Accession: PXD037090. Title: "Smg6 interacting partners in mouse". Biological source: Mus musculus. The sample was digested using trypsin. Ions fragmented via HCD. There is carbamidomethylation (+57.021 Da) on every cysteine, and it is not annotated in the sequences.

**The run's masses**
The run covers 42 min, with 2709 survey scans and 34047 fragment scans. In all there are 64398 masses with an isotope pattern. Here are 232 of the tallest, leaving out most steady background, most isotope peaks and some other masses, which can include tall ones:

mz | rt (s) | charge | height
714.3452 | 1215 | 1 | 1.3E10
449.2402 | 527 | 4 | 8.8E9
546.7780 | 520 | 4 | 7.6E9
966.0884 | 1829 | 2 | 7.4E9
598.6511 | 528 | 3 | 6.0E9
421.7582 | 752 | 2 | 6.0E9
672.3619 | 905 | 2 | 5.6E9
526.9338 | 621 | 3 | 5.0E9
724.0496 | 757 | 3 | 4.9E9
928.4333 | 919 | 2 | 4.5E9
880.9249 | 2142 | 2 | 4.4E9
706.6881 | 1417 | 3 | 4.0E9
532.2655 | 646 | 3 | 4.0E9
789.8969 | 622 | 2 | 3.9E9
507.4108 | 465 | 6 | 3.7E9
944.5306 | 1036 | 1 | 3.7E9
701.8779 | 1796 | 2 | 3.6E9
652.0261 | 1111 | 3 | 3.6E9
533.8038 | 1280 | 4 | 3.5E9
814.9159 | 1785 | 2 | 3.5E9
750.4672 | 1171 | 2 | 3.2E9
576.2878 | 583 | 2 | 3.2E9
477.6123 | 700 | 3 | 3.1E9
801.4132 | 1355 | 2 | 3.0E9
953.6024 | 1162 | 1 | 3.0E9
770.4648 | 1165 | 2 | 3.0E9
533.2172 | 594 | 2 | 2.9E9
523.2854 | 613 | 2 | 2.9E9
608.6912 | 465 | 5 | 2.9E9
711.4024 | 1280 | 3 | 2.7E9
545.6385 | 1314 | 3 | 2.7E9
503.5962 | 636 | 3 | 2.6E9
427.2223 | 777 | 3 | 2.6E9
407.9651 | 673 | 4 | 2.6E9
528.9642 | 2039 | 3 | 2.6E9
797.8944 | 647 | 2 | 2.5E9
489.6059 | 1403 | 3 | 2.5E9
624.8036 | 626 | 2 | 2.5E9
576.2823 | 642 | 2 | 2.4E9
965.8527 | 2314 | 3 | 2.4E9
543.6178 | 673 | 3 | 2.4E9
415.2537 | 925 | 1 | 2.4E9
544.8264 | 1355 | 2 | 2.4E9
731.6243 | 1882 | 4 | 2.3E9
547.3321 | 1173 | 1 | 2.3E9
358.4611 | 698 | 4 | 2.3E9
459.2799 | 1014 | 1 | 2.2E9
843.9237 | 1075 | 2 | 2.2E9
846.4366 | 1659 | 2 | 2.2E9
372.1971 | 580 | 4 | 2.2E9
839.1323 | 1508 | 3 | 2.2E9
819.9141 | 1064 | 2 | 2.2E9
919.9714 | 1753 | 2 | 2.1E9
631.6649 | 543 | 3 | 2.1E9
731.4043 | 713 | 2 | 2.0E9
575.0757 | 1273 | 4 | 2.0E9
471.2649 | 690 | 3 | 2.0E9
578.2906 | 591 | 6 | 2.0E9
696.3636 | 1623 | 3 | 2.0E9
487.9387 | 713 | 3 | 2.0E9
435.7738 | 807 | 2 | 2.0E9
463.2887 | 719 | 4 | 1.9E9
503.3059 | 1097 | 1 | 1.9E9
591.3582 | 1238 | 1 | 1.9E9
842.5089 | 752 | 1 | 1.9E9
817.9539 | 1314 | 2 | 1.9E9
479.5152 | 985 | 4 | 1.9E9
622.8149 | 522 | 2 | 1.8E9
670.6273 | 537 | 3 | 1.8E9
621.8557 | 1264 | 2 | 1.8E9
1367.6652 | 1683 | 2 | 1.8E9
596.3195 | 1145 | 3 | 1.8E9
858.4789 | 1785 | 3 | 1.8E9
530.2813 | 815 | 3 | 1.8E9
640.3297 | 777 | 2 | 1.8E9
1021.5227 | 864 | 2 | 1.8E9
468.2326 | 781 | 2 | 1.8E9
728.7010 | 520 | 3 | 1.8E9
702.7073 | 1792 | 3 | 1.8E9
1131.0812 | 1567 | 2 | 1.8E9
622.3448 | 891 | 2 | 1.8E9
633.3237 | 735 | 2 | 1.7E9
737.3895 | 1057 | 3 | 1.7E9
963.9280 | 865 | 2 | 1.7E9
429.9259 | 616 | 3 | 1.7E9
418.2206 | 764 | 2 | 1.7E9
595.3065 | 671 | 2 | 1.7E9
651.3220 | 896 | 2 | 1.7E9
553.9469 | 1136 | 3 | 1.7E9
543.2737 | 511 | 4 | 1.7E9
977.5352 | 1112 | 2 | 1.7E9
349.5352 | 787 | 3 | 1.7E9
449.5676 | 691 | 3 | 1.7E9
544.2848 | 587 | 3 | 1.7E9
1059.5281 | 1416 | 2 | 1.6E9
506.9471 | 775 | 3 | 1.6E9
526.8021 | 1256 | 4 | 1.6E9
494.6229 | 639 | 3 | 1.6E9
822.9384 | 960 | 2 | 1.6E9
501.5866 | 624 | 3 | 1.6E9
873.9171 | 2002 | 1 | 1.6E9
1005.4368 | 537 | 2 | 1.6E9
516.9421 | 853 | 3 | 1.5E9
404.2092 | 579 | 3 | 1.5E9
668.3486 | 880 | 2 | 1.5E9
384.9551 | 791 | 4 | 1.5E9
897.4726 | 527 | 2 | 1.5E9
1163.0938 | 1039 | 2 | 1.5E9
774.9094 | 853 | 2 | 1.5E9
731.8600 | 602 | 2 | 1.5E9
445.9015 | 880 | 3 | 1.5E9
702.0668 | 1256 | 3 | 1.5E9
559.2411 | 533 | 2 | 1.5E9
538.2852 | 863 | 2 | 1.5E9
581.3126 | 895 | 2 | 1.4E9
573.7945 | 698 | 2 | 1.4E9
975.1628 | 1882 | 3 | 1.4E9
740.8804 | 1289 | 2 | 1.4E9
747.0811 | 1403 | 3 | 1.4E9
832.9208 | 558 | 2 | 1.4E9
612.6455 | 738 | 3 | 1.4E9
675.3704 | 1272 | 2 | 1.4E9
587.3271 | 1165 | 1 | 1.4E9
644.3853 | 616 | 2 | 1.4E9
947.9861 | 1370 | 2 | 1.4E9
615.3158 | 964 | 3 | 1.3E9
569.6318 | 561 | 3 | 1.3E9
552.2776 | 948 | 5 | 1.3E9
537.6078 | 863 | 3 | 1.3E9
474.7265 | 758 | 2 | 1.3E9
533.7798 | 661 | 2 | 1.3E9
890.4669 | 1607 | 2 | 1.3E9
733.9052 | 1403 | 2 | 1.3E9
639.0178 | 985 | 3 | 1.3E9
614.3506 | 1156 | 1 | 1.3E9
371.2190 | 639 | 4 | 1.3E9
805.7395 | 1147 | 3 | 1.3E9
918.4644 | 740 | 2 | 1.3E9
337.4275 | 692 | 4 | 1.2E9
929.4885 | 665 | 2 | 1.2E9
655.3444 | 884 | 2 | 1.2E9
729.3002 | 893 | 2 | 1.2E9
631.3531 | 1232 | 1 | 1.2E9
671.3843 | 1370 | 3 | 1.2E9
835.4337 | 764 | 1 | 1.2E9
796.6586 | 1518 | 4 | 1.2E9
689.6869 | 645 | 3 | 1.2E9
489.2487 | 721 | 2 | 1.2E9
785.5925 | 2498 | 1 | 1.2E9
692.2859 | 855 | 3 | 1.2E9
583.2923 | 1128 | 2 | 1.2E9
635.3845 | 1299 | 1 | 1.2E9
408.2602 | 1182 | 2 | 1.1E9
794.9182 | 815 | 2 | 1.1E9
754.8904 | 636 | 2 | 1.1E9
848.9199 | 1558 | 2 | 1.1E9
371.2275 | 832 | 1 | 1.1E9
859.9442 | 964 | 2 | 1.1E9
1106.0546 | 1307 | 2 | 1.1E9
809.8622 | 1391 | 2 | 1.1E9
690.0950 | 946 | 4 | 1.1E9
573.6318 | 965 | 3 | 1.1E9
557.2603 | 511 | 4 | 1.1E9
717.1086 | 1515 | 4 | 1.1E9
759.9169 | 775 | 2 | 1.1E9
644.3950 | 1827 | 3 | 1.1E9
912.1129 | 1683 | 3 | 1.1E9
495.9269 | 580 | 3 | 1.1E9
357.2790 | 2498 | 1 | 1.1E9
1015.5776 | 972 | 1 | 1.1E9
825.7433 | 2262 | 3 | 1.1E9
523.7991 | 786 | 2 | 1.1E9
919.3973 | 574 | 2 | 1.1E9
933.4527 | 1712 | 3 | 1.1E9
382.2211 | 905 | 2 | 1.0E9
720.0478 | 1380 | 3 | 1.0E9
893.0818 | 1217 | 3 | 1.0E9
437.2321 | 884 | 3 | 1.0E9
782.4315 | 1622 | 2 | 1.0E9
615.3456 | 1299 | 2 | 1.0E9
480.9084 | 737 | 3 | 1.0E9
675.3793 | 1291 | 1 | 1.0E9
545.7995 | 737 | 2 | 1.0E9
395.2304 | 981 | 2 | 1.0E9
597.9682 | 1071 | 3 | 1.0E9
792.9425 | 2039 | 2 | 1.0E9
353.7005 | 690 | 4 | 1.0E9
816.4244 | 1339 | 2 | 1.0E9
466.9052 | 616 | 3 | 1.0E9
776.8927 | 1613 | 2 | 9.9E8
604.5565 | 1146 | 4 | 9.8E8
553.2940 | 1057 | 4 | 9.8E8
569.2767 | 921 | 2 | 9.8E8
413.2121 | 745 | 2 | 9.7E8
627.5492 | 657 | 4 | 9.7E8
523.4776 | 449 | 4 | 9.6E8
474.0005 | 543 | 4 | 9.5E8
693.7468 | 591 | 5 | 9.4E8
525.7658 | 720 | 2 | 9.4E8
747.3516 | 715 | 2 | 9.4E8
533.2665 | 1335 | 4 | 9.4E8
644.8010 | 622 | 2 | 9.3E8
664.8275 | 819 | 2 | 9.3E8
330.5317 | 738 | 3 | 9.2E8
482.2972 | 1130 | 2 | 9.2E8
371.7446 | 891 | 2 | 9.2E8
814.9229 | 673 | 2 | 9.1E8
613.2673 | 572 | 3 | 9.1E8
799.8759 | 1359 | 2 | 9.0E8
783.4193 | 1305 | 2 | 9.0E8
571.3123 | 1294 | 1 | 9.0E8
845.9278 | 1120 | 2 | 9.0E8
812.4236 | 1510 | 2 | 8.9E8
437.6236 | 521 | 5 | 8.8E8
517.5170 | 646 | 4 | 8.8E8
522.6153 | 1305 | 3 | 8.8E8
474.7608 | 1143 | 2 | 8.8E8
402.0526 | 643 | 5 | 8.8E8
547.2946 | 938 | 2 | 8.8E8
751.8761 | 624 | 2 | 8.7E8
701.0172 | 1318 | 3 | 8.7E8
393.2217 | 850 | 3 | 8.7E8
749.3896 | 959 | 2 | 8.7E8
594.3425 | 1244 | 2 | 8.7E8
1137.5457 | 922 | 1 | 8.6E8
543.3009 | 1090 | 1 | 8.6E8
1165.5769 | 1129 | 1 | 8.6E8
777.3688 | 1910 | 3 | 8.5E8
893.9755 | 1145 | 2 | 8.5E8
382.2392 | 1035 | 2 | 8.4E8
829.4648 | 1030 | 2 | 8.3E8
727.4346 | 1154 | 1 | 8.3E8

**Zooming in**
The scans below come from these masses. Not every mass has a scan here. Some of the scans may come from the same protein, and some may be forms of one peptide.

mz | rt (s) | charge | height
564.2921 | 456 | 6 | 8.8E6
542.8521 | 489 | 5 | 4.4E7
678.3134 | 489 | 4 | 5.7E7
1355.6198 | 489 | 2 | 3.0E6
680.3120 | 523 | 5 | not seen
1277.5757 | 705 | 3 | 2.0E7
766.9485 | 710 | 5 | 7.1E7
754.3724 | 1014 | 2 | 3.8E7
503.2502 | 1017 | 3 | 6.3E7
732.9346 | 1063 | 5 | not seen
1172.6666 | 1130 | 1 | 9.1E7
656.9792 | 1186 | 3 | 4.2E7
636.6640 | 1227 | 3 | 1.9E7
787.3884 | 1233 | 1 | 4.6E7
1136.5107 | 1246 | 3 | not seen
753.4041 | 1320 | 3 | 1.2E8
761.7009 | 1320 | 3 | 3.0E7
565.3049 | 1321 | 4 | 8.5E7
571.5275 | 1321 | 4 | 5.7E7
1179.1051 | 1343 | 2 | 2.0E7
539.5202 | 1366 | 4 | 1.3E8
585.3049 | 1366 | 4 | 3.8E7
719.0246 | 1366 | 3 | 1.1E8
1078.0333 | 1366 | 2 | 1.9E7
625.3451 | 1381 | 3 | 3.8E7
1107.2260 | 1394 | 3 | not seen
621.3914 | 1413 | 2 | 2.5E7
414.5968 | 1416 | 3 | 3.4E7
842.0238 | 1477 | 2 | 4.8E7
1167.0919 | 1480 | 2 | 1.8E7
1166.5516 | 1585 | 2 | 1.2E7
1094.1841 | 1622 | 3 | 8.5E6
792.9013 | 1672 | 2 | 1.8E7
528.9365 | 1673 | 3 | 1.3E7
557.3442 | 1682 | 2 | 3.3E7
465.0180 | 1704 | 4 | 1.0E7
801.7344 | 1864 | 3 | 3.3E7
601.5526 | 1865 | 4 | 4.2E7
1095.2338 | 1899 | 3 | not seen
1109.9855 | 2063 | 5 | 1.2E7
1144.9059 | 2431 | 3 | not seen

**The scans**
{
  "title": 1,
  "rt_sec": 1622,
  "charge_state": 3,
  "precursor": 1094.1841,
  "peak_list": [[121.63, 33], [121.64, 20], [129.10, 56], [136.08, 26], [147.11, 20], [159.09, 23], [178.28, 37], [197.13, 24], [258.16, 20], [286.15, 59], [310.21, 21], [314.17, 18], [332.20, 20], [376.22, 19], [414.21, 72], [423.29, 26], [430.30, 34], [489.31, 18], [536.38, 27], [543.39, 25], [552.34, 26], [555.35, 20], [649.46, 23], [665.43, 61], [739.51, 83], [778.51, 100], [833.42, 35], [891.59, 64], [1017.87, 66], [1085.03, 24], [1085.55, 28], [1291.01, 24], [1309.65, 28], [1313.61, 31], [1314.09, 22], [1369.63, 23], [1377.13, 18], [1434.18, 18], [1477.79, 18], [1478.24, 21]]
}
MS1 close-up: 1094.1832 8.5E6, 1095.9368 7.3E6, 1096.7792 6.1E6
Suggested sequence: VWQIQSCSALTGEGVQDGMNWVCKNVNAK via the M+1 peak, probability 55%
Ion assignments: 129.10 -> y1-H2O, 147.11 -> y1, 159.09 -> imm. W, 258.16 -> a2, 286.15 -> b2, 332.20 -> y3, 414.21 -> b3, 833.42 -> y7, 1377.13 -> y25++

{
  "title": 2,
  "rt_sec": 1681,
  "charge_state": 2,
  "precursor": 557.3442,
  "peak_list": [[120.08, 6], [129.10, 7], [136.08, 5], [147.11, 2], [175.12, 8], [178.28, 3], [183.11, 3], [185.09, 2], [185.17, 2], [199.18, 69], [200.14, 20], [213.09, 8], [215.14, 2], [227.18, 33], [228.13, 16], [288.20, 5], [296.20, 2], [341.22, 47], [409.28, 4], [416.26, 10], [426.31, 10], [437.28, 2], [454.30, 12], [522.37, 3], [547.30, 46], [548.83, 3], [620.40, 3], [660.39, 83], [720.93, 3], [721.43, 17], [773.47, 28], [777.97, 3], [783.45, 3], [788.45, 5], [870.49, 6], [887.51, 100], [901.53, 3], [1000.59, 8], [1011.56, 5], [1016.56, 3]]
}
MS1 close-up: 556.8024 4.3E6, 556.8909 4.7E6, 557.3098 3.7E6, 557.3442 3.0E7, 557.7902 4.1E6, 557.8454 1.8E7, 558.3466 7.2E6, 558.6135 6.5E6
Suggested sequence: LLNILMQLR, probability 99%
Ion assignments: 175.12 -> y1, 199.18 -> a2, 200.14 -> internal LN-CO, 227.18 -> b2, 228.13 -> internal LN, 288.20 -> y2, 341.22 -> b3, 416.26 -> y3, 426.31 -> a4, 437.28 -> b4-NH3, 454.30 -> b4, 547.30 -> y4, 660.39 -> y5, 773.47 -> y6, 870.49 -> y7-NH3, 887.51 -> y7, 1000.59 -> y8

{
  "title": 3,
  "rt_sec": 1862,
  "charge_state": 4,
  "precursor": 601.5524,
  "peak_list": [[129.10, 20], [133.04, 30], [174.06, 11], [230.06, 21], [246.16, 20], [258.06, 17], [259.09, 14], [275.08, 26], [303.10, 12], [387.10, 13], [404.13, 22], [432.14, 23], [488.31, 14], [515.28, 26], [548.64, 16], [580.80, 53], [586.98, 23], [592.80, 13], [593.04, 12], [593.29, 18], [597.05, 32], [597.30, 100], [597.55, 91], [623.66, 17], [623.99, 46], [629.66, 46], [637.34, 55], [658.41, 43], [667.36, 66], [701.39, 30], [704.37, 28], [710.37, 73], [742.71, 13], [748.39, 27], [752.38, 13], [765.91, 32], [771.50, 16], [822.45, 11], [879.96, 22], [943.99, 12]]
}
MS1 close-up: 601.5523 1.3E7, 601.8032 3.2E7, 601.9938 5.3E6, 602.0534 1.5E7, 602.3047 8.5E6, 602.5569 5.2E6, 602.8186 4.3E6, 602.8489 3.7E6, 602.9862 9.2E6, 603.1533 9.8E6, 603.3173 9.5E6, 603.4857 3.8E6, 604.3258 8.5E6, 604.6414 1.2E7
Suggested sequence: CNELQDIEKIMAQIERGEAR, probability 90%
Ion assignments: 133.04 -> a1, 246.16 -> y2, 258.06 -> b2-NH3, 275.08 -> b2, 387.10 -> b3-NH3, 404.13 -> b3, 515.28 -> y9++, 548.64 -> y14+++, 580.80 -> y10++, 586.98 -> y15+++, 597.05 -> precursor-H2O++++, 597.30 -> precursor-NH3++++, 597.55 -> precursor-NH3++++ isotope, 629.66 -> y16+++, 637.34 -> y11++, 667.36 -> y17+++, 701.39 -> y12++, 710.37 -> y18+++, 748.39 -> y19+++, 765.91 -> y13++, 822.45 -> y14++, 879.96 -> y15++, 943.99 -> y16++

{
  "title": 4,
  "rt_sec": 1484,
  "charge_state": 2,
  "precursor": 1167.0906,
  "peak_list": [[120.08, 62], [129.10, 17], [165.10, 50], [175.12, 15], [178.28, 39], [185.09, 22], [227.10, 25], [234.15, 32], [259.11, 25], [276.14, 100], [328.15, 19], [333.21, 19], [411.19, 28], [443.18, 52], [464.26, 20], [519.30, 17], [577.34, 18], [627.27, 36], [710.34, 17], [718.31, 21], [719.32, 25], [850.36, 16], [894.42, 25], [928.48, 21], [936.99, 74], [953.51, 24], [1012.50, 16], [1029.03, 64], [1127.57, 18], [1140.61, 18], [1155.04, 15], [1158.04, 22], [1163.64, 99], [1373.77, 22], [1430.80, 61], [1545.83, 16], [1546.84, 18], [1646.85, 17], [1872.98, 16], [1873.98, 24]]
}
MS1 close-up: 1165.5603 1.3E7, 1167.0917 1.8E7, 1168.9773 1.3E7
Suggested sequence: FQPSPETDGPLPLTSSTLMVSK via the M+1 peak, probability 99%
Ion assignments: 120.08 -> imm. F, 129.10 -> y1-H2O, 185.09 -> internal PS, 227.10 -> internal PE, 234.15 -> y2, 259.11 -> b2-NH3, 276.14 -> b2, 328.15 -> internal PET, 333.21 -> y3, 411.19 -> internal PSPE, 443.18 -> internal PETD, 464.26 -> y4, 577.34 -> y5, 627.27 -> internal PSPETD, 928.48 -> y18-NH3++, 936.99 -> y18++, 953.51 -> y9, 1029.03 -> y20++, 1163.64 -> y11, 1373.77 -> y13, 1430.80 -> y14, 1545.83 -> y15, 1546.84 -> y15 isotope, 1646.85 -> y16, 1872.98 -> y18, 1873.98 -> y18 isotope

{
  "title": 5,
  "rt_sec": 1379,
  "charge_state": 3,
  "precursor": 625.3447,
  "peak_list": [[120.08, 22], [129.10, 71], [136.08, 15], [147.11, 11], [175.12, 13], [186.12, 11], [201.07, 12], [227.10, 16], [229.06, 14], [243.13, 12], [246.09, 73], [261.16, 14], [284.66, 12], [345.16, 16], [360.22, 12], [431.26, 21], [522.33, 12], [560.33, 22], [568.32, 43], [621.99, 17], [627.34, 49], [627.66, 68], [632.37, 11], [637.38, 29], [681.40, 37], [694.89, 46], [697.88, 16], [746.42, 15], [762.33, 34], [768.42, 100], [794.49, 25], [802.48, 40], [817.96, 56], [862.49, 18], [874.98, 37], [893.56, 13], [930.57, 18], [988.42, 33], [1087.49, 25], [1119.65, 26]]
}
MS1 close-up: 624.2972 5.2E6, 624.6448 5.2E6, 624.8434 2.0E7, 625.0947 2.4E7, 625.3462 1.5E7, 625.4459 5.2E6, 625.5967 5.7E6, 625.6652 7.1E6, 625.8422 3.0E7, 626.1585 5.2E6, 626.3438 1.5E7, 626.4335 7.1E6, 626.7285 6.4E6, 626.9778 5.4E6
Suggested sequence: EKETSQQLKIELNSVK, probability 90%
Ion assignments: 129.10 -> y1-H2O, 147.11 -> y1, 522.33 -> y9++, 802.48 -> y7, 930.57 -> y8

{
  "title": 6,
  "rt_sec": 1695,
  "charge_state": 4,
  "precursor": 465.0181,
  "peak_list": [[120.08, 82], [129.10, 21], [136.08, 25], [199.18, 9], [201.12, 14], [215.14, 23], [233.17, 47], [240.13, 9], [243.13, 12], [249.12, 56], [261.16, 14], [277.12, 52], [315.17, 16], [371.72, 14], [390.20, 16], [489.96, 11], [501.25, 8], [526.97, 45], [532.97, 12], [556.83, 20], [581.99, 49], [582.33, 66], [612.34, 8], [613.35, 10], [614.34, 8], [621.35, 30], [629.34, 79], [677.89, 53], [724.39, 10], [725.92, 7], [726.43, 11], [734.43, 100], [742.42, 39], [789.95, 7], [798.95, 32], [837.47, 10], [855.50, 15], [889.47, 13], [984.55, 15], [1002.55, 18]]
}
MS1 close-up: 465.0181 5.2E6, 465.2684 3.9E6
Suggested sequence: LFELLEKEILYYRK, probability 99%
Ion assignments: 120.08 -> imm. F, 129.10 -> y1-H2O, 136.08 -> imm. Y, 215.14 -> internal EL-CO, 233.17 -> a2, 243.13 -> internal EL, 249.12 -> internal FE-CO, 261.16 -> b2, 277.12 -> internal FE, 315.17 -> y4++, 371.72 -> y5++, 390.20 -> b3, 489.96 -> y11+++, 532.97 -> y12+++, 556.83 -> y8++, 581.99 -> y13+++, 582.33 -> y13+++ isotope, 612.34 -> y9-H2O++, 621.35 -> y9++, 629.34 -> y4, 677.89 -> y10++, 725.92 -> y11-NH3++, 726.43 -> y11-NH3++ isotope, 734.43 -> y11++, 742.42 -> y5, 789.95 -> y12-H2O++, 798.95 -> y12++, 855.50 -> y6, 984.55 -> y7, 1002.55 -> b8

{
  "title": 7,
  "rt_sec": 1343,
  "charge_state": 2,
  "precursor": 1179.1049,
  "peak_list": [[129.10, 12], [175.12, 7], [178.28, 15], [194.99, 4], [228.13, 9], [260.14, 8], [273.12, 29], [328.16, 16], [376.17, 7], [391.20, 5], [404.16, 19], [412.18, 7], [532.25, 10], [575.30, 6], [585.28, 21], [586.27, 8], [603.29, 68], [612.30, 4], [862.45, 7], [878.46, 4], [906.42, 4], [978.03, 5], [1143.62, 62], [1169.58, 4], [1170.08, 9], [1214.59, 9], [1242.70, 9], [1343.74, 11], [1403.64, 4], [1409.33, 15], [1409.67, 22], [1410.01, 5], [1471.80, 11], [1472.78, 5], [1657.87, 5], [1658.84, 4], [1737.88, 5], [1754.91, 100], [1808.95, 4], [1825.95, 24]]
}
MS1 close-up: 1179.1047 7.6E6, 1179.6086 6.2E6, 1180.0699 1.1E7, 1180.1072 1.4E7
Suggested sequence: ASNMKAPGEQTVPALNLQNAFR, probability 99%
Ion assignments: 175.12 -> y1, 228.13 -> internal LN, 260.14 -> internal MK, 273.12 -> b3, 376.17 -> a4, 404.16 -> b4, 412.18 -> internal PGEQ, 532.25 -> b5, 575.30 -> a6, 585.28 -> b6-H2O, 603.29 -> b6, 612.30 -> internal PGEQTV, 862.45 -> y7, 1143.62 -> y10, 1214.59 -> b12, 1242.70 -> y11, 1343.74 -> y12, 1471.80 -> y13, 1657.87 -> y15, 1737.88 -> y16-NH3, 1754.91 -> y16, 1808.95 -> y17-NH3, 1825.95 -> y17

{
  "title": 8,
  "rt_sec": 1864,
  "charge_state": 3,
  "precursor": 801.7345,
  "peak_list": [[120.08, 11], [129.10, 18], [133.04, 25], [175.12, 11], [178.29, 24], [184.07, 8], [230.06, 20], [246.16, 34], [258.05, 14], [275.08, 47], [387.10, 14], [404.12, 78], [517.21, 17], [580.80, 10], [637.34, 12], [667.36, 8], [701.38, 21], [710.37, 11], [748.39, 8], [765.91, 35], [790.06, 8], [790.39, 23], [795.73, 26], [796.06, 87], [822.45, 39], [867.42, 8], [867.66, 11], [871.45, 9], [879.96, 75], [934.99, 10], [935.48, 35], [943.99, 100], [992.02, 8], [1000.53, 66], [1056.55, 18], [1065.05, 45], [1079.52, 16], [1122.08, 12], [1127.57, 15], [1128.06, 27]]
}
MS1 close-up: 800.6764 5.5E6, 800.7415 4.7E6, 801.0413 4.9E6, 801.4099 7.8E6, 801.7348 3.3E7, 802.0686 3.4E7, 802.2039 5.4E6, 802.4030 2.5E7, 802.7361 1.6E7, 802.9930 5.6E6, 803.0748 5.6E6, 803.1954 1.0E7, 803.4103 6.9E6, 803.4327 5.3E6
The same neutral mass as scan 3, at another charge and at about the same time. Recurring here: that scan's y12++, y13++, y14++, y15++, y16++, y17+++, y18+++ and y19+++.
Suggested sequence: CNELQDIEKIMAQIERGEAR, probability 90%
Ion assignments: 133.04 -> a1, 175.12 -> y1, 246.16 -> y2, 258.05 -> b2-NH3, 275.08 -> b2, 387.10 -> b3-NH3, 404.12 -> b3, 517.21 -> b4, 580.80 -> y10++, 637.34 -> y11++, 667.36 -> y17+++, 701.38 -> y12++, 710.37 -> y18+++, 748.39 -> y19+++, 765.91 -> y13++, 795.73 -> precursor-H2O+++, 796.06 -> precursor-NH3+++, 822.45 -> y14++, 871.45 -> y15-NH3++, 879.96 -> y15++, 934.99 -> y16-H2O++, 935.48 -> y16-NH3++, 943.99 -> y16++, 992.02 -> y17-NH3++, 1000.53 -> y17++, 1056.55 -> y18-NH3++, 1065.05 -> y18++, 1079.52 -> b18++, 1122.08 -> y19++

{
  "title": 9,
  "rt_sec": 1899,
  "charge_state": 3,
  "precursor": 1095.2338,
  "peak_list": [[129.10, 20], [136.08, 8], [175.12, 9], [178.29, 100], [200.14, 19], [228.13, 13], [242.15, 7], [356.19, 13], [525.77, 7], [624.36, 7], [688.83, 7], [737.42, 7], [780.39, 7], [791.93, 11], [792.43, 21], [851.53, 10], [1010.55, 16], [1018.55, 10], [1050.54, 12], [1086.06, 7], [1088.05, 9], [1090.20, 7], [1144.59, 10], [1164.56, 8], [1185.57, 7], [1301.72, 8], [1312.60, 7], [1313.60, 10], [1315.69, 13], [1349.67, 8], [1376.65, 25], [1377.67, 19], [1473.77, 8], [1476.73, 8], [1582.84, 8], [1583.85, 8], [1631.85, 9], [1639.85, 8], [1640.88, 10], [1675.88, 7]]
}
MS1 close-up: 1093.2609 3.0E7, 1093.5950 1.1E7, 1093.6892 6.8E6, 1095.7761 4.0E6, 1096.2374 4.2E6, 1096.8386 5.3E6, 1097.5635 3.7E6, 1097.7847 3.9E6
Suggested sequence: NIQVDEANLLTWQGLIVPDNPPYDKGAFR, probability 60%
Ion assignments: 136.08 -> imm. Y, 175.12 -> y1, 200.14 -> a2, 228.13 -> b2, 356.19 -> b3, 525.77 -> y9++, 688.83 -> y12++, 1050.54 -> y9, 1376.65 -> y12

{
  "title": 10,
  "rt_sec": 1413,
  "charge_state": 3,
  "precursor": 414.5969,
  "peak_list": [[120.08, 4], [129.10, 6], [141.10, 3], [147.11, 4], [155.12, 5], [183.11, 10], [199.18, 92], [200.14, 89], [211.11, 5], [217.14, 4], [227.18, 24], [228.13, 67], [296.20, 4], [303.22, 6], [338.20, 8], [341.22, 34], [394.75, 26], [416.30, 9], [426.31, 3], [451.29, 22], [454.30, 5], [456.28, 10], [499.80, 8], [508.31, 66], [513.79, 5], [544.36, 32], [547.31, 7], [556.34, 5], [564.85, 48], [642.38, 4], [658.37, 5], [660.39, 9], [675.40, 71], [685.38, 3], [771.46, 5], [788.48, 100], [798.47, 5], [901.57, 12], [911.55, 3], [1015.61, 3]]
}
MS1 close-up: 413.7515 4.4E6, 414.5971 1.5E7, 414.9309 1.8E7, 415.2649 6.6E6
Relative to scan 2, the neutral mass is about 128.10 Da heavier. The peaks in common include scan 2's b2, b3 and b4. Shifted by that mass: that scan's y1 to 303.22 (y2 here), y2 to 416.30 (y3 here), y3 to 544.36 (y4 here), y4 to 675.40 (y5 here), y5 to 788.48 (y6 here).
Suggested sequence: LLNILMQLRK, probability 99%
Ion assignments: 129.10 -> y1-H2O, 147.11 -> y1, 199.18 -> a2, 200.14 -> y3-NH3++, 227.18 -> b2, 228.13 -> internal LN, 303.22 -> y2, 338.20 -> y5++, 341.22 -> b3, 394.75 -> y6++, 416.30 -> y3, 426.31 -> a4, 451.29 -> y7++, 454.30 -> b4, 499.80 -> y8-NH3++, 508.31 -> y8++, 544.36 -> y4, 556.34 -> y9-NH3++, 564.85 -> y9++, 658.37 -> y5-NH3, 675.40 -> y5, 771.46 -> y6-NH3, 788.48 -> y6, 901.57 -> y7, 1015.61 -> y8

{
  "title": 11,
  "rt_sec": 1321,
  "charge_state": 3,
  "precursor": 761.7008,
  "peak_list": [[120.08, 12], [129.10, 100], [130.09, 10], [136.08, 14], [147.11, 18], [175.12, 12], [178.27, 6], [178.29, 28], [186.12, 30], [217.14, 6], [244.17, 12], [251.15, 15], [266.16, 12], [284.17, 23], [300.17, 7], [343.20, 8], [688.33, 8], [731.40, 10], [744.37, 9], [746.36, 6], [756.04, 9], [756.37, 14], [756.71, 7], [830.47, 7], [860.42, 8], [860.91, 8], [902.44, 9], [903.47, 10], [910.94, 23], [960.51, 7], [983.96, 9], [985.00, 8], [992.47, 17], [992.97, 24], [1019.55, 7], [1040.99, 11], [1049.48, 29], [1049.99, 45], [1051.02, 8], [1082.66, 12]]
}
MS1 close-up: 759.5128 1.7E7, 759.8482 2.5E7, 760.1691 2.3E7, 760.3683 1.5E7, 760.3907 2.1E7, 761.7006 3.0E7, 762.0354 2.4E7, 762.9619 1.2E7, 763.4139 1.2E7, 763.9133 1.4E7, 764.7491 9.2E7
Suggested sequence: GKNYTEEEDRFLICMLHK, probability 90%
Ion assignments: 120.08 -> imm. F, 129.10 -> y1-H2O, 130.09 -> y1-NH3, 136.08 -> imm. Y, 147.11 -> y1, 186.12 -> b2, 266.16 -> y2-H2O, 284.17 -> y2, 300.17 -> b3, 688.33 -> y5, 860.42 -> y13++, 910.94 -> y14++, 983.96 -> y15-NH3++, 992.47 -> y15++, 992.97 -> y15++ isotope, 1049.48 -> y16++, 1049.99 -> y16++ isotope

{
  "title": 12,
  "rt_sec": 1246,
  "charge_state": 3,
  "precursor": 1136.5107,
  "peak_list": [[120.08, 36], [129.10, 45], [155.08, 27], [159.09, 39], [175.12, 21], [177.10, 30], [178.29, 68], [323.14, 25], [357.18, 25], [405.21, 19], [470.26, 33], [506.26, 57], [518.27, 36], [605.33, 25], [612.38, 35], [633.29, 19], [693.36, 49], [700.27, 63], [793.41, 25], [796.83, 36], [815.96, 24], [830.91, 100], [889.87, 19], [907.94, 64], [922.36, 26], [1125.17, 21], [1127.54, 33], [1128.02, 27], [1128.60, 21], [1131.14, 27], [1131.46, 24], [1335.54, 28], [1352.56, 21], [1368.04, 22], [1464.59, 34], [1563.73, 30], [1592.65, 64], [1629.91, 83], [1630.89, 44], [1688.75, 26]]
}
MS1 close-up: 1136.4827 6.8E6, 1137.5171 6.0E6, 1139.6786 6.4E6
Suggested sequence: KCCNHPYLFDGAEPGPPYTTDMHLVTNSGK via the M+1 peak, probability 90%
Ion assignments: 120.08 -> imm. F, 129.10 -> y1-H2O, 405.21 -> y4, 506.26 -> y5, 605.33 -> y6, 700.27 -> b5, 796.83 -> b13++, 830.91 -> y15++, 907.94 -> y17++, 1335.54 -> b10, 1563.73 -> y14, 1592.65 -> b13

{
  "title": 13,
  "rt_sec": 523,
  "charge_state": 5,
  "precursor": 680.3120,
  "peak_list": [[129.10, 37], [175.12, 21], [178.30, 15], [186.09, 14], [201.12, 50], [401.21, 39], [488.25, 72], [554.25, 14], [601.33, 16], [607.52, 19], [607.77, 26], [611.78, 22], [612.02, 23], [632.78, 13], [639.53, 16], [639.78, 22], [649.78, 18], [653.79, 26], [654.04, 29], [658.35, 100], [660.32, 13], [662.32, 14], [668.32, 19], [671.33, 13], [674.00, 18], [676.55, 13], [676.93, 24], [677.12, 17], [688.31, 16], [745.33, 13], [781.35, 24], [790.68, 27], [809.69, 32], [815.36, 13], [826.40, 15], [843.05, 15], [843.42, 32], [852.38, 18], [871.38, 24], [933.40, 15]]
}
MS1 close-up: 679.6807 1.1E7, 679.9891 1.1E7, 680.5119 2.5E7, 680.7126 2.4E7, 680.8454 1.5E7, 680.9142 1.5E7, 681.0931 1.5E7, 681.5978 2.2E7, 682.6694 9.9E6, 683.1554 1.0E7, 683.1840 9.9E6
Suggested sequence: MRSPSEGPHQGPGQDHEREEQGQGQGLSPER, probability 90%
Ion assignments: 175.12 -> y1, 186.09 -> internal QG, 201.12 -> internal LS, 401.21 -> y3, 488.25 -> y4, 554.25 -> b10++, 601.33 -> y5, 658.35 -> y6, 688.31 -> b6, 745.33 -> b7, 781.35 -> b15++, 790.68 -> b21+++, 809.69 -> b22+++, 826.40 -> y8-NH3, 852.38 -> b23+++, 871.38 -> b24+++

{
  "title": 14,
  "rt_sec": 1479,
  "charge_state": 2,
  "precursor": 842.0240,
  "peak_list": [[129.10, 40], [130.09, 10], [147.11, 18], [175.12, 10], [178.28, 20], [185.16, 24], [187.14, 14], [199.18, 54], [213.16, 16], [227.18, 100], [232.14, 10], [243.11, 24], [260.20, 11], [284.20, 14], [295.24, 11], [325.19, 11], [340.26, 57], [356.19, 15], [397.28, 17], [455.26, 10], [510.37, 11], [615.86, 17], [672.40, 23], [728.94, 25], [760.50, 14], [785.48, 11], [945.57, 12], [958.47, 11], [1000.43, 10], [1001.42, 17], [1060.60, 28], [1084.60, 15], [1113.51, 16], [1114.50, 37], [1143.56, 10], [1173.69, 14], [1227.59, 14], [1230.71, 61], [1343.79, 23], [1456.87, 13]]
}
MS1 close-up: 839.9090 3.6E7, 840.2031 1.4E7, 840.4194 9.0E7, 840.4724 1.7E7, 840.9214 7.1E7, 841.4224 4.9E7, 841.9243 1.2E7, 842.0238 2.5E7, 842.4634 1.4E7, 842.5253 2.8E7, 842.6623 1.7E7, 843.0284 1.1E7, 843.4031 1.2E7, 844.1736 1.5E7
Suggested sequence: ILLLGLDNAGKTTLLK, probability 99%
Ion assignments: 129.10 -> y1-H2O, 130.09 -> y1-NH3, 147.11 -> y1, 199.18 -> a2, 227.18 -> b2, 243.11 -> internal NAG, 260.20 -> y2, 284.20 -> internal LLG, 340.26 -> b3, 397.28 -> internal LLLG, 510.37 -> b5, 615.86 -> y12++, 672.40 -> y13++, 728.94 -> y14++, 760.50 -> y7, 785.48 -> y15++, 945.57 -> y9, 1060.60 -> y10, 1173.69 -> y11, 1230.71 -> y12, 1343.79 -> y13, 1456.87 -> y14

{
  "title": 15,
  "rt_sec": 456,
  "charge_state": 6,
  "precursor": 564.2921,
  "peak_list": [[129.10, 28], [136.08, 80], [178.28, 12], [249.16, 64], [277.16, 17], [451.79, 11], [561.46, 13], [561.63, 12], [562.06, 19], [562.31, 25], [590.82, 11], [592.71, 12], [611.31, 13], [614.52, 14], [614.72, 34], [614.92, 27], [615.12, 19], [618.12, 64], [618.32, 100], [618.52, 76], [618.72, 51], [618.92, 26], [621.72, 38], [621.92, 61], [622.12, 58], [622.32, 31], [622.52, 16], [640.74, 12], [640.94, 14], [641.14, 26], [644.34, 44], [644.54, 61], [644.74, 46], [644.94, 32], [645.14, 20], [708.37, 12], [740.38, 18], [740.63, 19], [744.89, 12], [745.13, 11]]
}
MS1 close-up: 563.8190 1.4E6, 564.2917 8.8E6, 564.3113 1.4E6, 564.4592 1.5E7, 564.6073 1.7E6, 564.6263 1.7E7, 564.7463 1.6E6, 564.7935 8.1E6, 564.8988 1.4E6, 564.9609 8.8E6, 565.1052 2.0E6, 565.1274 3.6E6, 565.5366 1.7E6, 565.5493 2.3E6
Suggested sequence: none found

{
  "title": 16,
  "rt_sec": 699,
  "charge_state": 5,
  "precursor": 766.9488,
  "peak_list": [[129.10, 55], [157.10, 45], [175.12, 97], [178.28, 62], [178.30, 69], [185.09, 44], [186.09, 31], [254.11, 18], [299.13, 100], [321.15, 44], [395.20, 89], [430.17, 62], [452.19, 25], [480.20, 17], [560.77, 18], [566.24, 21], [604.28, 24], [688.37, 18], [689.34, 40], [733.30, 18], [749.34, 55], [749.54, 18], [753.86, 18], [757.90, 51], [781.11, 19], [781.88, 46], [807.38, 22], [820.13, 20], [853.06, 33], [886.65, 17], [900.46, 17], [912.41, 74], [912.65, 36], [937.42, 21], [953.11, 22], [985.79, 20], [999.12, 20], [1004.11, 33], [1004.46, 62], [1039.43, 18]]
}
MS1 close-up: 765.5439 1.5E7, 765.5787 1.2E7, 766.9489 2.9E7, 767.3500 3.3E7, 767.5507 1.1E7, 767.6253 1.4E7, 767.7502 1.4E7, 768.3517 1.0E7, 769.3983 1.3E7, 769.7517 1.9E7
Suggested sequence: SPSEGPHQGPGQDHEREEQGQGQGLSPERVEDYGR via the M+1 peak, probability 80%
Ion assignments: 157.10 -> a2, 175.12 -> y1, 185.09 -> b2, 254.11 -> b3-H2O, 395.20 -> y3, 560.77 -> y9++, 566.24 -> b16+++, 604.28 -> y10++, 689.34 -> y12++, 749.34 -> y34^5, 749.54 -> y34^5 isotope, 781.88 -> y14++, 1004.11 -> y27+++

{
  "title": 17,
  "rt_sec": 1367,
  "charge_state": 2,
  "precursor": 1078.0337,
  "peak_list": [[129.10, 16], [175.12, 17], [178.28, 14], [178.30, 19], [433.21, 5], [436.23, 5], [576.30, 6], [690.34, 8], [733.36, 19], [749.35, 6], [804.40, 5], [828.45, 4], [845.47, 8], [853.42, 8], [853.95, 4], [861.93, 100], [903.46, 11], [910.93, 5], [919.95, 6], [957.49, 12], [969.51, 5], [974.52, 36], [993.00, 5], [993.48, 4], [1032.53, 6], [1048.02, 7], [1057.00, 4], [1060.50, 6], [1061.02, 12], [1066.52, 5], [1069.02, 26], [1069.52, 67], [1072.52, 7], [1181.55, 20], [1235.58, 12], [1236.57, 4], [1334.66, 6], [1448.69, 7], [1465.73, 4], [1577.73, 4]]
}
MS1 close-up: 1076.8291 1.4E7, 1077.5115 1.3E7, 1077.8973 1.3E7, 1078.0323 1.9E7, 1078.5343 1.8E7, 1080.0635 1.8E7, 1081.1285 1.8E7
Suggested sequence: LGFDKENVYDELRQCIR, probability 99%
Ion assignments: 175.12 -> y1, 433.21 -> b4, 576.30 -> y4, 690.34 -> b6, 733.36 -> y11++, 804.40 -> b7, 828.45 -> y6-NH3, 845.47 -> y6, 853.42 -> y13-NH3++, 861.93 -> y13++, 903.46 -> b8, 910.93 -> y14-NH3++, 957.49 -> y7-NH3, 974.52 -> y7, 1066.52 -> b9, 1069.02 -> precursor-H2O++, 1069.52 -> precursor-NH3++, 1072.52 -> y8-NH3, 1181.55 -> b10, 1235.58 -> y9-NH3, 1334.66 -> y10-NH3, 1448.69 -> y11-NH3, 1465.73 -> y11, 1577.73 -> y12-NH3

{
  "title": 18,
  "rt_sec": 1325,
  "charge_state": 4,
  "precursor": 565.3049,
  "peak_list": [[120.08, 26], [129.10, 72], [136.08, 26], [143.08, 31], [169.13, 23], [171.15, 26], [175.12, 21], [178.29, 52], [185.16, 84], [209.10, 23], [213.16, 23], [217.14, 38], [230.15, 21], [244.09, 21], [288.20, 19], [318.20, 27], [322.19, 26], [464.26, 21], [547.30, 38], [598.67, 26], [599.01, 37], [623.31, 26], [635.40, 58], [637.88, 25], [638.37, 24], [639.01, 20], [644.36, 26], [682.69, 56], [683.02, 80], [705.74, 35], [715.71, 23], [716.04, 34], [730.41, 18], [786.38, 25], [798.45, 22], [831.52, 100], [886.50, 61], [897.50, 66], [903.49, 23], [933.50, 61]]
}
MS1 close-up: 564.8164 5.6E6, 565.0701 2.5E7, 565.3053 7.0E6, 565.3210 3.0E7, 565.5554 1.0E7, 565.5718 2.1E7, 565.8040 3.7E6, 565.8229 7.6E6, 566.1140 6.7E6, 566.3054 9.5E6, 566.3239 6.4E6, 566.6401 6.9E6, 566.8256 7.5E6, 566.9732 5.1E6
Suggested sequence: LVDQNLNKIGKDEMLQMIR, probability 90%
Ion assignments: 175.12 -> y1, 185.16 -> a2, 213.16 -> b2, 288.20 -> y2, 322.19 -> y5-NH3++, 547.30 -> y4, 682.69 -> y17+++, 683.02 -> y17+++ isotope, 715.71 -> y18+++, 716.04 -> y18+++ isotope

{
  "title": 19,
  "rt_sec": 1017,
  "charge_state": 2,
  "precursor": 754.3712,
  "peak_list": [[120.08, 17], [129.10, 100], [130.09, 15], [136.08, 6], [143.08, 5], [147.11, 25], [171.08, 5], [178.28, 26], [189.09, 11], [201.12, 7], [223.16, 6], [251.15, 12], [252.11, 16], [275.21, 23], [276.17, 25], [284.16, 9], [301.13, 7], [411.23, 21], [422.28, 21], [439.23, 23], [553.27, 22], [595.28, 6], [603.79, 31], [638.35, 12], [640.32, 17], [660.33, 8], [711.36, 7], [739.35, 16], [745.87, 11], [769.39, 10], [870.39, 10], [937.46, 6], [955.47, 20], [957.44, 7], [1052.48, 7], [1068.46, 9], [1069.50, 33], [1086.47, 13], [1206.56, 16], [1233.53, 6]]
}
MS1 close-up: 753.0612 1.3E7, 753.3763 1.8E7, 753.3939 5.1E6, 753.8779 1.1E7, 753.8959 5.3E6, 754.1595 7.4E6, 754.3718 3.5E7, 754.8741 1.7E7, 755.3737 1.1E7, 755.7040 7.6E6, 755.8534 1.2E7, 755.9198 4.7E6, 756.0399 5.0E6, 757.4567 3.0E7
Suggested sequence: STLHNWMSEFKK, probability 99%
Ion assignments: 120.08 -> imm. F, 129.10 -> y1-H2O, 130.09 -> y1-NH3, 147.11 -> y1, 171.08 -> b2-H2O, 189.09 -> b2, 223.16 -> internal LH-CO, 251.15 -> internal LH, 252.11 -> internal HN, 275.21 -> y2, 276.17 -> internal FK, 284.16 -> b3-H2O, 301.13 -> internal NW, 411.23 -> a4, 422.28 -> y3, 439.23 -> b4, 553.27 -> b5, 595.28 -> y9-NH3++, 603.79 -> y9++, 638.35 -> y5, 660.33 -> y10++, 711.36 -> a6, 739.35 -> b6, 769.39 -> y6, 870.39 -> b7, 937.46 -> y7-H2O, 955.47 -> y7, 1068.46 -> b9-H2O, 1086.47 -> b9, 1206.56 -> y9, 1233.53 -> b10

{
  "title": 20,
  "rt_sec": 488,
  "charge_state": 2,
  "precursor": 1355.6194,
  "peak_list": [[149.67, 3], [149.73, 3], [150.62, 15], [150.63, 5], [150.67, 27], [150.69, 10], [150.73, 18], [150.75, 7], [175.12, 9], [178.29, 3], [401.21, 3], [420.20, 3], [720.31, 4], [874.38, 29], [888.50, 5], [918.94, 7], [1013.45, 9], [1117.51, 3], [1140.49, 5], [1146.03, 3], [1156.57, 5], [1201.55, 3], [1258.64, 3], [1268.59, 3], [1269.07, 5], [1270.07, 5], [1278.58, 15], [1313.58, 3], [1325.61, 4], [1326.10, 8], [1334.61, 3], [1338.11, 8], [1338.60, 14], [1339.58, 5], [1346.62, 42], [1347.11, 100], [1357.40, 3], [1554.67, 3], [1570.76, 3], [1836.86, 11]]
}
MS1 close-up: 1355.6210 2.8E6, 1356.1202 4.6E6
Suggested sequence: GPHQGPGQDHEREEQGQGQGLSPER, probability 90%
Ion assignments: 175.12 -> y1, 401.21 -> y3, 420.20 -> b4, 874.38 -> b9, 918.94 -> y16++, 1117.51 -> y20++, 1140.49 -> b11, 1146.03 -> y21++, 1156.57 -> y11, 1201.55 -> y22-NH3++, 1270.07 -> y23-NH3++, 1278.58 -> y23++, 1346.62 -> precursor-H2O++, 1347.11 -> precursor-NH3++, 1554.67 -> b14, 1570.76 -> y14, 1836.86 -> y16

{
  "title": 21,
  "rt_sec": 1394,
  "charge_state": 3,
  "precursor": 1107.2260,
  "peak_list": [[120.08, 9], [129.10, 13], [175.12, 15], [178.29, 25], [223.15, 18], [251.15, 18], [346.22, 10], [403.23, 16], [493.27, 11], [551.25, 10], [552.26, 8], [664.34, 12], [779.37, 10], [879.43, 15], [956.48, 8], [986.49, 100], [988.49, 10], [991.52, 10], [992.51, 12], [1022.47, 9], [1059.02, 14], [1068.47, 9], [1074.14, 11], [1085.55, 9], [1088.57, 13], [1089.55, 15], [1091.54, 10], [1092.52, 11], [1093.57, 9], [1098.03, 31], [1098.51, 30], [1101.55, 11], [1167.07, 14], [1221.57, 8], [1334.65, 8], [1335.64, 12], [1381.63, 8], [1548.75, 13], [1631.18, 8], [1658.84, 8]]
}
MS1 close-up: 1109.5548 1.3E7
Suggested sequence: HILEHDLQVATHEHPLLFSDPPFSPATNR via the M+1 peak, probability 90%
Ion assignments: 120.08 -> imm. F, 175.12 -> y1, 223.15 -> a2, 251.15 -> b2, 346.22 -> b3-H2O, 493.27 -> b4, 879.43 -> b15++, 986.49 -> b8, 992.51 -> b17++, 1085.55 -> b9, 1167.07 -> b20++, 1335.64 -> y12, 1658.84 -> y15

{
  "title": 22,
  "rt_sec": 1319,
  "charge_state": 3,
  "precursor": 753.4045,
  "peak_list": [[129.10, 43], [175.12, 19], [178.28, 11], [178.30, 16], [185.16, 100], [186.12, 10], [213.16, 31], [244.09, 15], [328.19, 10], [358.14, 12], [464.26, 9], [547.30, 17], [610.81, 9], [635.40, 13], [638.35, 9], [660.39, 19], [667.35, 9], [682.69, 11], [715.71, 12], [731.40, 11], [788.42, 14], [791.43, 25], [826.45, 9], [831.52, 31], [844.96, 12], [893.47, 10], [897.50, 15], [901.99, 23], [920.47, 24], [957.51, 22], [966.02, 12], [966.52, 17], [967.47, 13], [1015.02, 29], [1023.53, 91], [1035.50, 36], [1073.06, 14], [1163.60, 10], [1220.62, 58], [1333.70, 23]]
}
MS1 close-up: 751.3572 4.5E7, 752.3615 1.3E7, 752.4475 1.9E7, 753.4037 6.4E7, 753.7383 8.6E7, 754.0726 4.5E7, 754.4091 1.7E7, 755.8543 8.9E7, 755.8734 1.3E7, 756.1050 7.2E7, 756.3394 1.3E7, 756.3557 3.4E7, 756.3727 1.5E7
Same neutral mass as scan 18, at another charge and at about the same time. The peaks in common include that scan's b2, y1, y4, y17+++ and y18+++.
Suggested sequence: LVDQNLNKIGKDEMLQMIR, probability 99%
Ion assignments: 175.12 -> y1, 185.16 -> a2, 186.12 -> internal GK, 213.16 -> b2, 244.09 -> internal DQ, 328.19 -> b3, 358.14 -> internal DQN, 547.30 -> y4, 610.81 -> y10++, 660.39 -> y5, 667.35 -> y11++, 682.69 -> y17+++, 715.71 -> y18+++, 731.40 -> y12++, 788.42 -> y13++, 791.43 -> y6, 844.96 -> y14++, 893.47 -> y15-NH3++, 901.99 -> y15++, 920.47 -> y7, 957.51 -> y16-NH3++, 966.02 -> y16++, 966.52 -> y16++ isotope, 1015.02 -> y17-NH3++, 1023.53 -> y17++, 1035.50 -> y8, 1073.06 -> y18++, 1163.60 -> y9, 1220.62 -> y10, 1333.70 -> y11

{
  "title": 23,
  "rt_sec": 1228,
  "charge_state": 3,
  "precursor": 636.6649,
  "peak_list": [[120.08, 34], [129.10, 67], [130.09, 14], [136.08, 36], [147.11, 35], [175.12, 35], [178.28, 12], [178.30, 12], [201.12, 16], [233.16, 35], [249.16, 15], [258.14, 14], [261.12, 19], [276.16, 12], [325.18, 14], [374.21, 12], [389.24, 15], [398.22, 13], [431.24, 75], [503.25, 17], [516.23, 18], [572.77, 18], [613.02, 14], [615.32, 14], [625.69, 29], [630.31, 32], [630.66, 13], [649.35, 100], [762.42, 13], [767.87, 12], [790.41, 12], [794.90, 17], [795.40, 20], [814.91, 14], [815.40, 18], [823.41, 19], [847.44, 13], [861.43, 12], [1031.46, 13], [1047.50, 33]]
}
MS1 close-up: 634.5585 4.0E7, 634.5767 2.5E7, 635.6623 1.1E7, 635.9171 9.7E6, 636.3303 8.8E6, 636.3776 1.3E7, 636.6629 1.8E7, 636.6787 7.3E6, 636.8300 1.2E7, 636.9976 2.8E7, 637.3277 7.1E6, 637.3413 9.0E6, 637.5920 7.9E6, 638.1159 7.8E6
Suggested sequence: YRDLIEAADTIGQMRR, probability 90%
Ion assignments: 136.08 -> imm. Y, 175.12 -> y1, 431.24 -> y7++, 630.31 -> y5-NH3, 630.66 -> precursor-H2O+++, 790.41 -> b6, 794.90 -> y14++, 1047.50 -> b9

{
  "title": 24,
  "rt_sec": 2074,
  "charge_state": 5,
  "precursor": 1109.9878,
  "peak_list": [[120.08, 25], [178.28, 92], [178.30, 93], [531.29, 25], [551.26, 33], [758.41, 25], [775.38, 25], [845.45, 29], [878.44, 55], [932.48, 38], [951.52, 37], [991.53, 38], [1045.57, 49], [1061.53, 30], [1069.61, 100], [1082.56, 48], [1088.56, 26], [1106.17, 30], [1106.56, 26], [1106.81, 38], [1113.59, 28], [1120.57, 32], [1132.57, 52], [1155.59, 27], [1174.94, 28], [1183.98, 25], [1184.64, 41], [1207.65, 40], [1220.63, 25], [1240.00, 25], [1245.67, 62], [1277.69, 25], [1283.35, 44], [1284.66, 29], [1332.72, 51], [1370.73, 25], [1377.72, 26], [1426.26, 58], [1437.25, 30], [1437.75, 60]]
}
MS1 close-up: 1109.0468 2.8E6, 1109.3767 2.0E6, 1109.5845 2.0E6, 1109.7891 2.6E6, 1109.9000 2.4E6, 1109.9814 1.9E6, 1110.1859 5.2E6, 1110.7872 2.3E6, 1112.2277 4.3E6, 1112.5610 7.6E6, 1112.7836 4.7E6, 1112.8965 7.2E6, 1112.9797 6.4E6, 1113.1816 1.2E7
Suggested sequence: not identified

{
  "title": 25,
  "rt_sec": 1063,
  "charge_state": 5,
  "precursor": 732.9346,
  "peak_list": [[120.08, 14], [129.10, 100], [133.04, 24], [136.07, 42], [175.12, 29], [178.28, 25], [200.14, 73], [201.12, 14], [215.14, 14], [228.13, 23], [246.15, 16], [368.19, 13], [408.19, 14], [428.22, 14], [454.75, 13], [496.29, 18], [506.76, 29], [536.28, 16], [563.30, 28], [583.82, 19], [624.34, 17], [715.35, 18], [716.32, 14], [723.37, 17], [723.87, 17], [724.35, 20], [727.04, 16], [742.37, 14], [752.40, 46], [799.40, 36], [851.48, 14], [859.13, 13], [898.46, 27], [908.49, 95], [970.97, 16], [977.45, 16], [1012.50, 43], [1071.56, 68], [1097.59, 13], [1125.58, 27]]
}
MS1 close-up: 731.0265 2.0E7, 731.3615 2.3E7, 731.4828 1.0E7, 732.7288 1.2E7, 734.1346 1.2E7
Suggested sequence: unknown

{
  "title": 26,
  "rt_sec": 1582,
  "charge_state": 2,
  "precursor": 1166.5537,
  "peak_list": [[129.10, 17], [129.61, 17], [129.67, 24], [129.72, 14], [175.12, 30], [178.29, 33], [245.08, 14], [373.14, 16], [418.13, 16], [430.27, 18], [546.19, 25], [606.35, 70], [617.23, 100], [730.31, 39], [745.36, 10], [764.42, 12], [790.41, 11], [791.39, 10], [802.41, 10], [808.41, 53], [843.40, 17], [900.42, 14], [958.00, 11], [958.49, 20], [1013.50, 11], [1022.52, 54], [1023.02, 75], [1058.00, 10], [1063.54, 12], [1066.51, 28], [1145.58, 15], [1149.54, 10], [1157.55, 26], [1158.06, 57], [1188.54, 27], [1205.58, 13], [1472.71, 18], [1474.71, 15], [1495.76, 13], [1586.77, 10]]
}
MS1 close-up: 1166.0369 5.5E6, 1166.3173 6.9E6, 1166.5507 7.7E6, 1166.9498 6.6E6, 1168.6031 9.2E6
Suggested sequence: (ac)-MDEQALLGLNPNADSDFRQR, probability 99%
Ion assignments: 175.12 -> y1, 245.08 -> internal DE, 373.14 -> internal DEQ, 418.13 -> b3, 546.19 -> b4, 606.35 -> y4, 617.23 -> b5, 730.31 -> b6, 745.36 -> y13++, 790.41 -> y6-H2O, 791.39 -> y6-NH3, 808.41 -> y6, 843.40 -> b7, 900.42 -> b8, 958.00 -> y17++, 958.49 -> y17++ isotope, 1013.50 -> b9, 1022.52 -> y18++, 1023.02 -> y18++ isotope, 1157.55 -> precursor-H2O++, 1158.06 -> precursor-H2O++ isotope, 1188.54 -> y10-NH3, 1205.58 -> y10, 1472.71 -> y13-NH3

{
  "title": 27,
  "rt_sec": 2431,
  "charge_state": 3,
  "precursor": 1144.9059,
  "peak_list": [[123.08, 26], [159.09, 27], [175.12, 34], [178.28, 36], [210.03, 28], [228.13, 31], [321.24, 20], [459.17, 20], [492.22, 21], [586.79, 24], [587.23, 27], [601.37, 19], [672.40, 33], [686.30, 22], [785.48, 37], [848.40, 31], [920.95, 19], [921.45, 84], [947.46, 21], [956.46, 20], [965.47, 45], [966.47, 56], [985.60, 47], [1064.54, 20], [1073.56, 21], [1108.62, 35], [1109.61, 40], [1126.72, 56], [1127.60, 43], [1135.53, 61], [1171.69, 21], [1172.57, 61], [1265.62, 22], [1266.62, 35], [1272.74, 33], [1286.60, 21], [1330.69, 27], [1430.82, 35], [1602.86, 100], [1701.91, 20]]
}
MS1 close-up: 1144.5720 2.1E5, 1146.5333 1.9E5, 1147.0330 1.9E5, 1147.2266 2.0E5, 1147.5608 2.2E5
Suggested sequence: AGGLGINLATADVVILYDSDWNPQVDLQAMDR via the M+2 peak, probability 55%
Ion assignments: 159.09 -> imm. W, 175.12 -> y1, 492.22 -> y4, 586.79 -> y10++, 848.40 -> y7, 947.46 -> y8, 1172.57 -> y10

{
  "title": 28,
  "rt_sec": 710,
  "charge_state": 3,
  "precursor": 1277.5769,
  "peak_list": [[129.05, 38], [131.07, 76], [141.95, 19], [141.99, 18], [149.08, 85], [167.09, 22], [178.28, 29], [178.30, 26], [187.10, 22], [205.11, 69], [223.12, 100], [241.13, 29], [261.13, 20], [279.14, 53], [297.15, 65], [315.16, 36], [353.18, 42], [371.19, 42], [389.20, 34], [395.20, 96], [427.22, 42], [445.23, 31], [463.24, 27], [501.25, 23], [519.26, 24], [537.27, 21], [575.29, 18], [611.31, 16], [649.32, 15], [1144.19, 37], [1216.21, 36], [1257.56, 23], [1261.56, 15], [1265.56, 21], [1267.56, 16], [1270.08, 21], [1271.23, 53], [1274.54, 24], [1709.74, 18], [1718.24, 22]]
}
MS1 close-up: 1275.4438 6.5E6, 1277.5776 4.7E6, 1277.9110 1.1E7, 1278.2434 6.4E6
Suggested sequence: SPSEGPHQGPGQDHEREEQGQGQGLSPERVEDYGR via the M+1 peak, probability 55%
Ion assignments: 395.20 -> y3, 1270.08 -> y22-NH3++, 1271.23 -> precursor-H2O+++, 1274.54 -> b13, 1709.74 -> b32-NH3++, 1718.24 -> b32++

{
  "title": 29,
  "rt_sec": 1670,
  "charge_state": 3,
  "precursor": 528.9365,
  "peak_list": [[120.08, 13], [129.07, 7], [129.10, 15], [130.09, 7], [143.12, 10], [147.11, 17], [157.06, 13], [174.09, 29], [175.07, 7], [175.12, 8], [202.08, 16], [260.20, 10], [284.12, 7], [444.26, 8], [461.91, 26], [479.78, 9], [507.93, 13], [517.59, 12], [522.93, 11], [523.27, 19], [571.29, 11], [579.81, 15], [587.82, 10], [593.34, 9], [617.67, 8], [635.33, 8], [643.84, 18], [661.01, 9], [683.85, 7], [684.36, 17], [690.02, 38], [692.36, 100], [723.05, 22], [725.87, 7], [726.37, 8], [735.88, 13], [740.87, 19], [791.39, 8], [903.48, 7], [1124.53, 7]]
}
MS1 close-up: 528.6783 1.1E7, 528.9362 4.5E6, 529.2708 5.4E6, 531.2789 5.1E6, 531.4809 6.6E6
Suggested sequence: NSPQFRFDWFLK, probability 99%
Ion assignments: 120.08 -> imm. F, 129.10 -> y1-H2O, 130.09 -> y1-NH3, 147.11 -> y1, 174.09 -> a2, 202.08 -> b2, 260.20 -> y2, 461.91 -> y10+++, 522.93 -> precursor-H2O+++, 523.27 -> precursor-NH3+++, 579.81 -> y8++, 593.34 -> y4, 635.33 -> y9-NH3++, 643.84 -> y9++, 683.85 -> y10-NH3++, 692.36 -> y10++, 735.88 -> y11++, 791.39 -> internal PQFRFD

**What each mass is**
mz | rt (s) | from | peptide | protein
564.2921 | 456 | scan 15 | unlabelled | -
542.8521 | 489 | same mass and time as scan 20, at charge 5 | GPHQGPGQDHEREEQGQGQGLSPER | Prm2
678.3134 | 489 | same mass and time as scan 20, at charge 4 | GPHQGPGQDHEREEQGQGQGLSPER | Prm2
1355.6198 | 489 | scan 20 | GPHQGPGQDHEREEQGQGQGLSPER | Prm2
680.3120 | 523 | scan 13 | MRSPSEGPHQGPGQDHEREEQGQGQGLSPER | Prm2
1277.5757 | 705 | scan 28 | SPSEGPHQGPGQDHEREEQGQGQGLSPERVEDYGR via the M+1 peak (uncertain) | Prm2, if the peptide is right
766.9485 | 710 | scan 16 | SPSEGPHQGPGQDHEREEQGQGQGLSPERVEDYGR via the M+1 peak (uncertain) | Prm2, if the peptide is right
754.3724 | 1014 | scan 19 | STLHNWMSEFKK | Smarca5
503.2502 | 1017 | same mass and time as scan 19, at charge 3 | STLHNWMSEFKK | Smarca5
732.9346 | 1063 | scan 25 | unlabelled | -
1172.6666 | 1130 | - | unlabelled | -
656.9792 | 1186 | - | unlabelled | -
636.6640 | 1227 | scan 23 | YRDLIEAADTIGQMRR | Cog1
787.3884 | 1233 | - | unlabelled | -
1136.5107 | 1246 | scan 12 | KCCNHPYLFDGAEPGPPYTTDMHLVTNSGK via the M+1 peak | Smarca5
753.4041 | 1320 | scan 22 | LVDQNLNKIGKDEMLQMIR | Smarca5
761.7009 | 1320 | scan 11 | GKNYTEEEDRFLICMLHK | Smarca5 (or a close relative)
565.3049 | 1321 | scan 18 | LVDQNLNKIGKDEMLQMIR | Smarca5
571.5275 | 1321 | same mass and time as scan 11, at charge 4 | GKNYTEEEDRFLICMLHK | Smarca5 (or a close relative)
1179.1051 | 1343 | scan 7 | ASNMKAPGEQTVPALNLQNAFR | Supt16h
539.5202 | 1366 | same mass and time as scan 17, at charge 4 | LGFDKENVYDELRQCIR | Smarca5
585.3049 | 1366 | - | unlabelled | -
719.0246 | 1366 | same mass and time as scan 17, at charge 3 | LGFDKENVYDELRQCIR | Smarca5
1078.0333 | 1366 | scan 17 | LGFDKENVYDELRQCIR | Smarca5
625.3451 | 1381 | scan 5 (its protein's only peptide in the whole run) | EKETSQQLKIELNSVK | Eea1 (rests on one peptide)
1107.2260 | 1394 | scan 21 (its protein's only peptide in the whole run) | HILEHDLQVATHEHPLLFSDPPFSPATNR via the M+1 peak | Actl9 (rests on one peptide)
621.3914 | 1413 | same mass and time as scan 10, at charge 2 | LLNILMQLRK | Smarca5 (or a close relative)
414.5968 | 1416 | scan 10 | LLNILMQLRK | Smarca5 (or a close relative)
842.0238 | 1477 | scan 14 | ILLLGLDNAGKTTLLK | Arl3
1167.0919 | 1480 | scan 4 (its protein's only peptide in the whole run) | FQPSPETDGPLPLTSSTLMVSK via the M+1 peak | Actl9 (rests on one peptide)
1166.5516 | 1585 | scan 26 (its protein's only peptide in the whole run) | (ac)-MDEQALLGLNPNADSDFRQR | Xpot (rests on one peptide)
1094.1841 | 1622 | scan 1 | VWQIQSCSALTGEGVQDGMNWVCKNVNAK via the M+1 peak (uncertain) | Arl3, if the peptide is right
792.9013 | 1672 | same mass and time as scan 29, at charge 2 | NSPQFRFDWFLK | Smarca5
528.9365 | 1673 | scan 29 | NSPQFRFDWFLK | Smarca5
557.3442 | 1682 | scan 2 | LLNILMQLR | Smarca5 (or a close relative)
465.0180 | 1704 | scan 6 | LFELLEKEILYYRK | Smarca5 (or a close relative)
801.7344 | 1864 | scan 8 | CNELQDIEKIMAQIERGEAR | Smarca5 (or a close relative)
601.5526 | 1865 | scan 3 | CNELQDIEKIMAQIERGEAR | Smarca5 (or a close relative)
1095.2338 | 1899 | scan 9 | NIQVDEANLLTWQGLIVPDNPPYDKGAFR (uncertain) | Ube2l3, if the peptide is right
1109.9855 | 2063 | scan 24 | unlabelled | -
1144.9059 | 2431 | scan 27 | AGGLGINLATADVVILYDSDWNPQVDLQAMDR via the M+2 peak (uncertain) | Smarca5, if the peptide is right

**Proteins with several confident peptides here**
- Scans 2, 3, 6, 8, 10, 11, 12, 17, 18, 19, 22 and 29: 10 peptides of SWI/SNF-related matrix-associated actin-dependent regulator of chromatin subfamily A member 5 (Smarca5, Q91ZW3). These scans cover residues 238-249, 445-483, 636-654, 780-793, 890-909 and 943-989 of its 1051 residues. 5 of the peptides could also come from a close relative. Scan 27 may belong here too.
- Scans 4 and 21: 2 peptides of Actin-like protein 9 (Actl9, Q8CG27). These scans cover residues 9-30 and 130-158 of its 415 residues.
- Scans 13 and 20: 2 peptides of Protamine-2 (Prm2, P07978). These scans cover residues 6-36 of its 107 residues. Scans 16 and 28 may belong here too.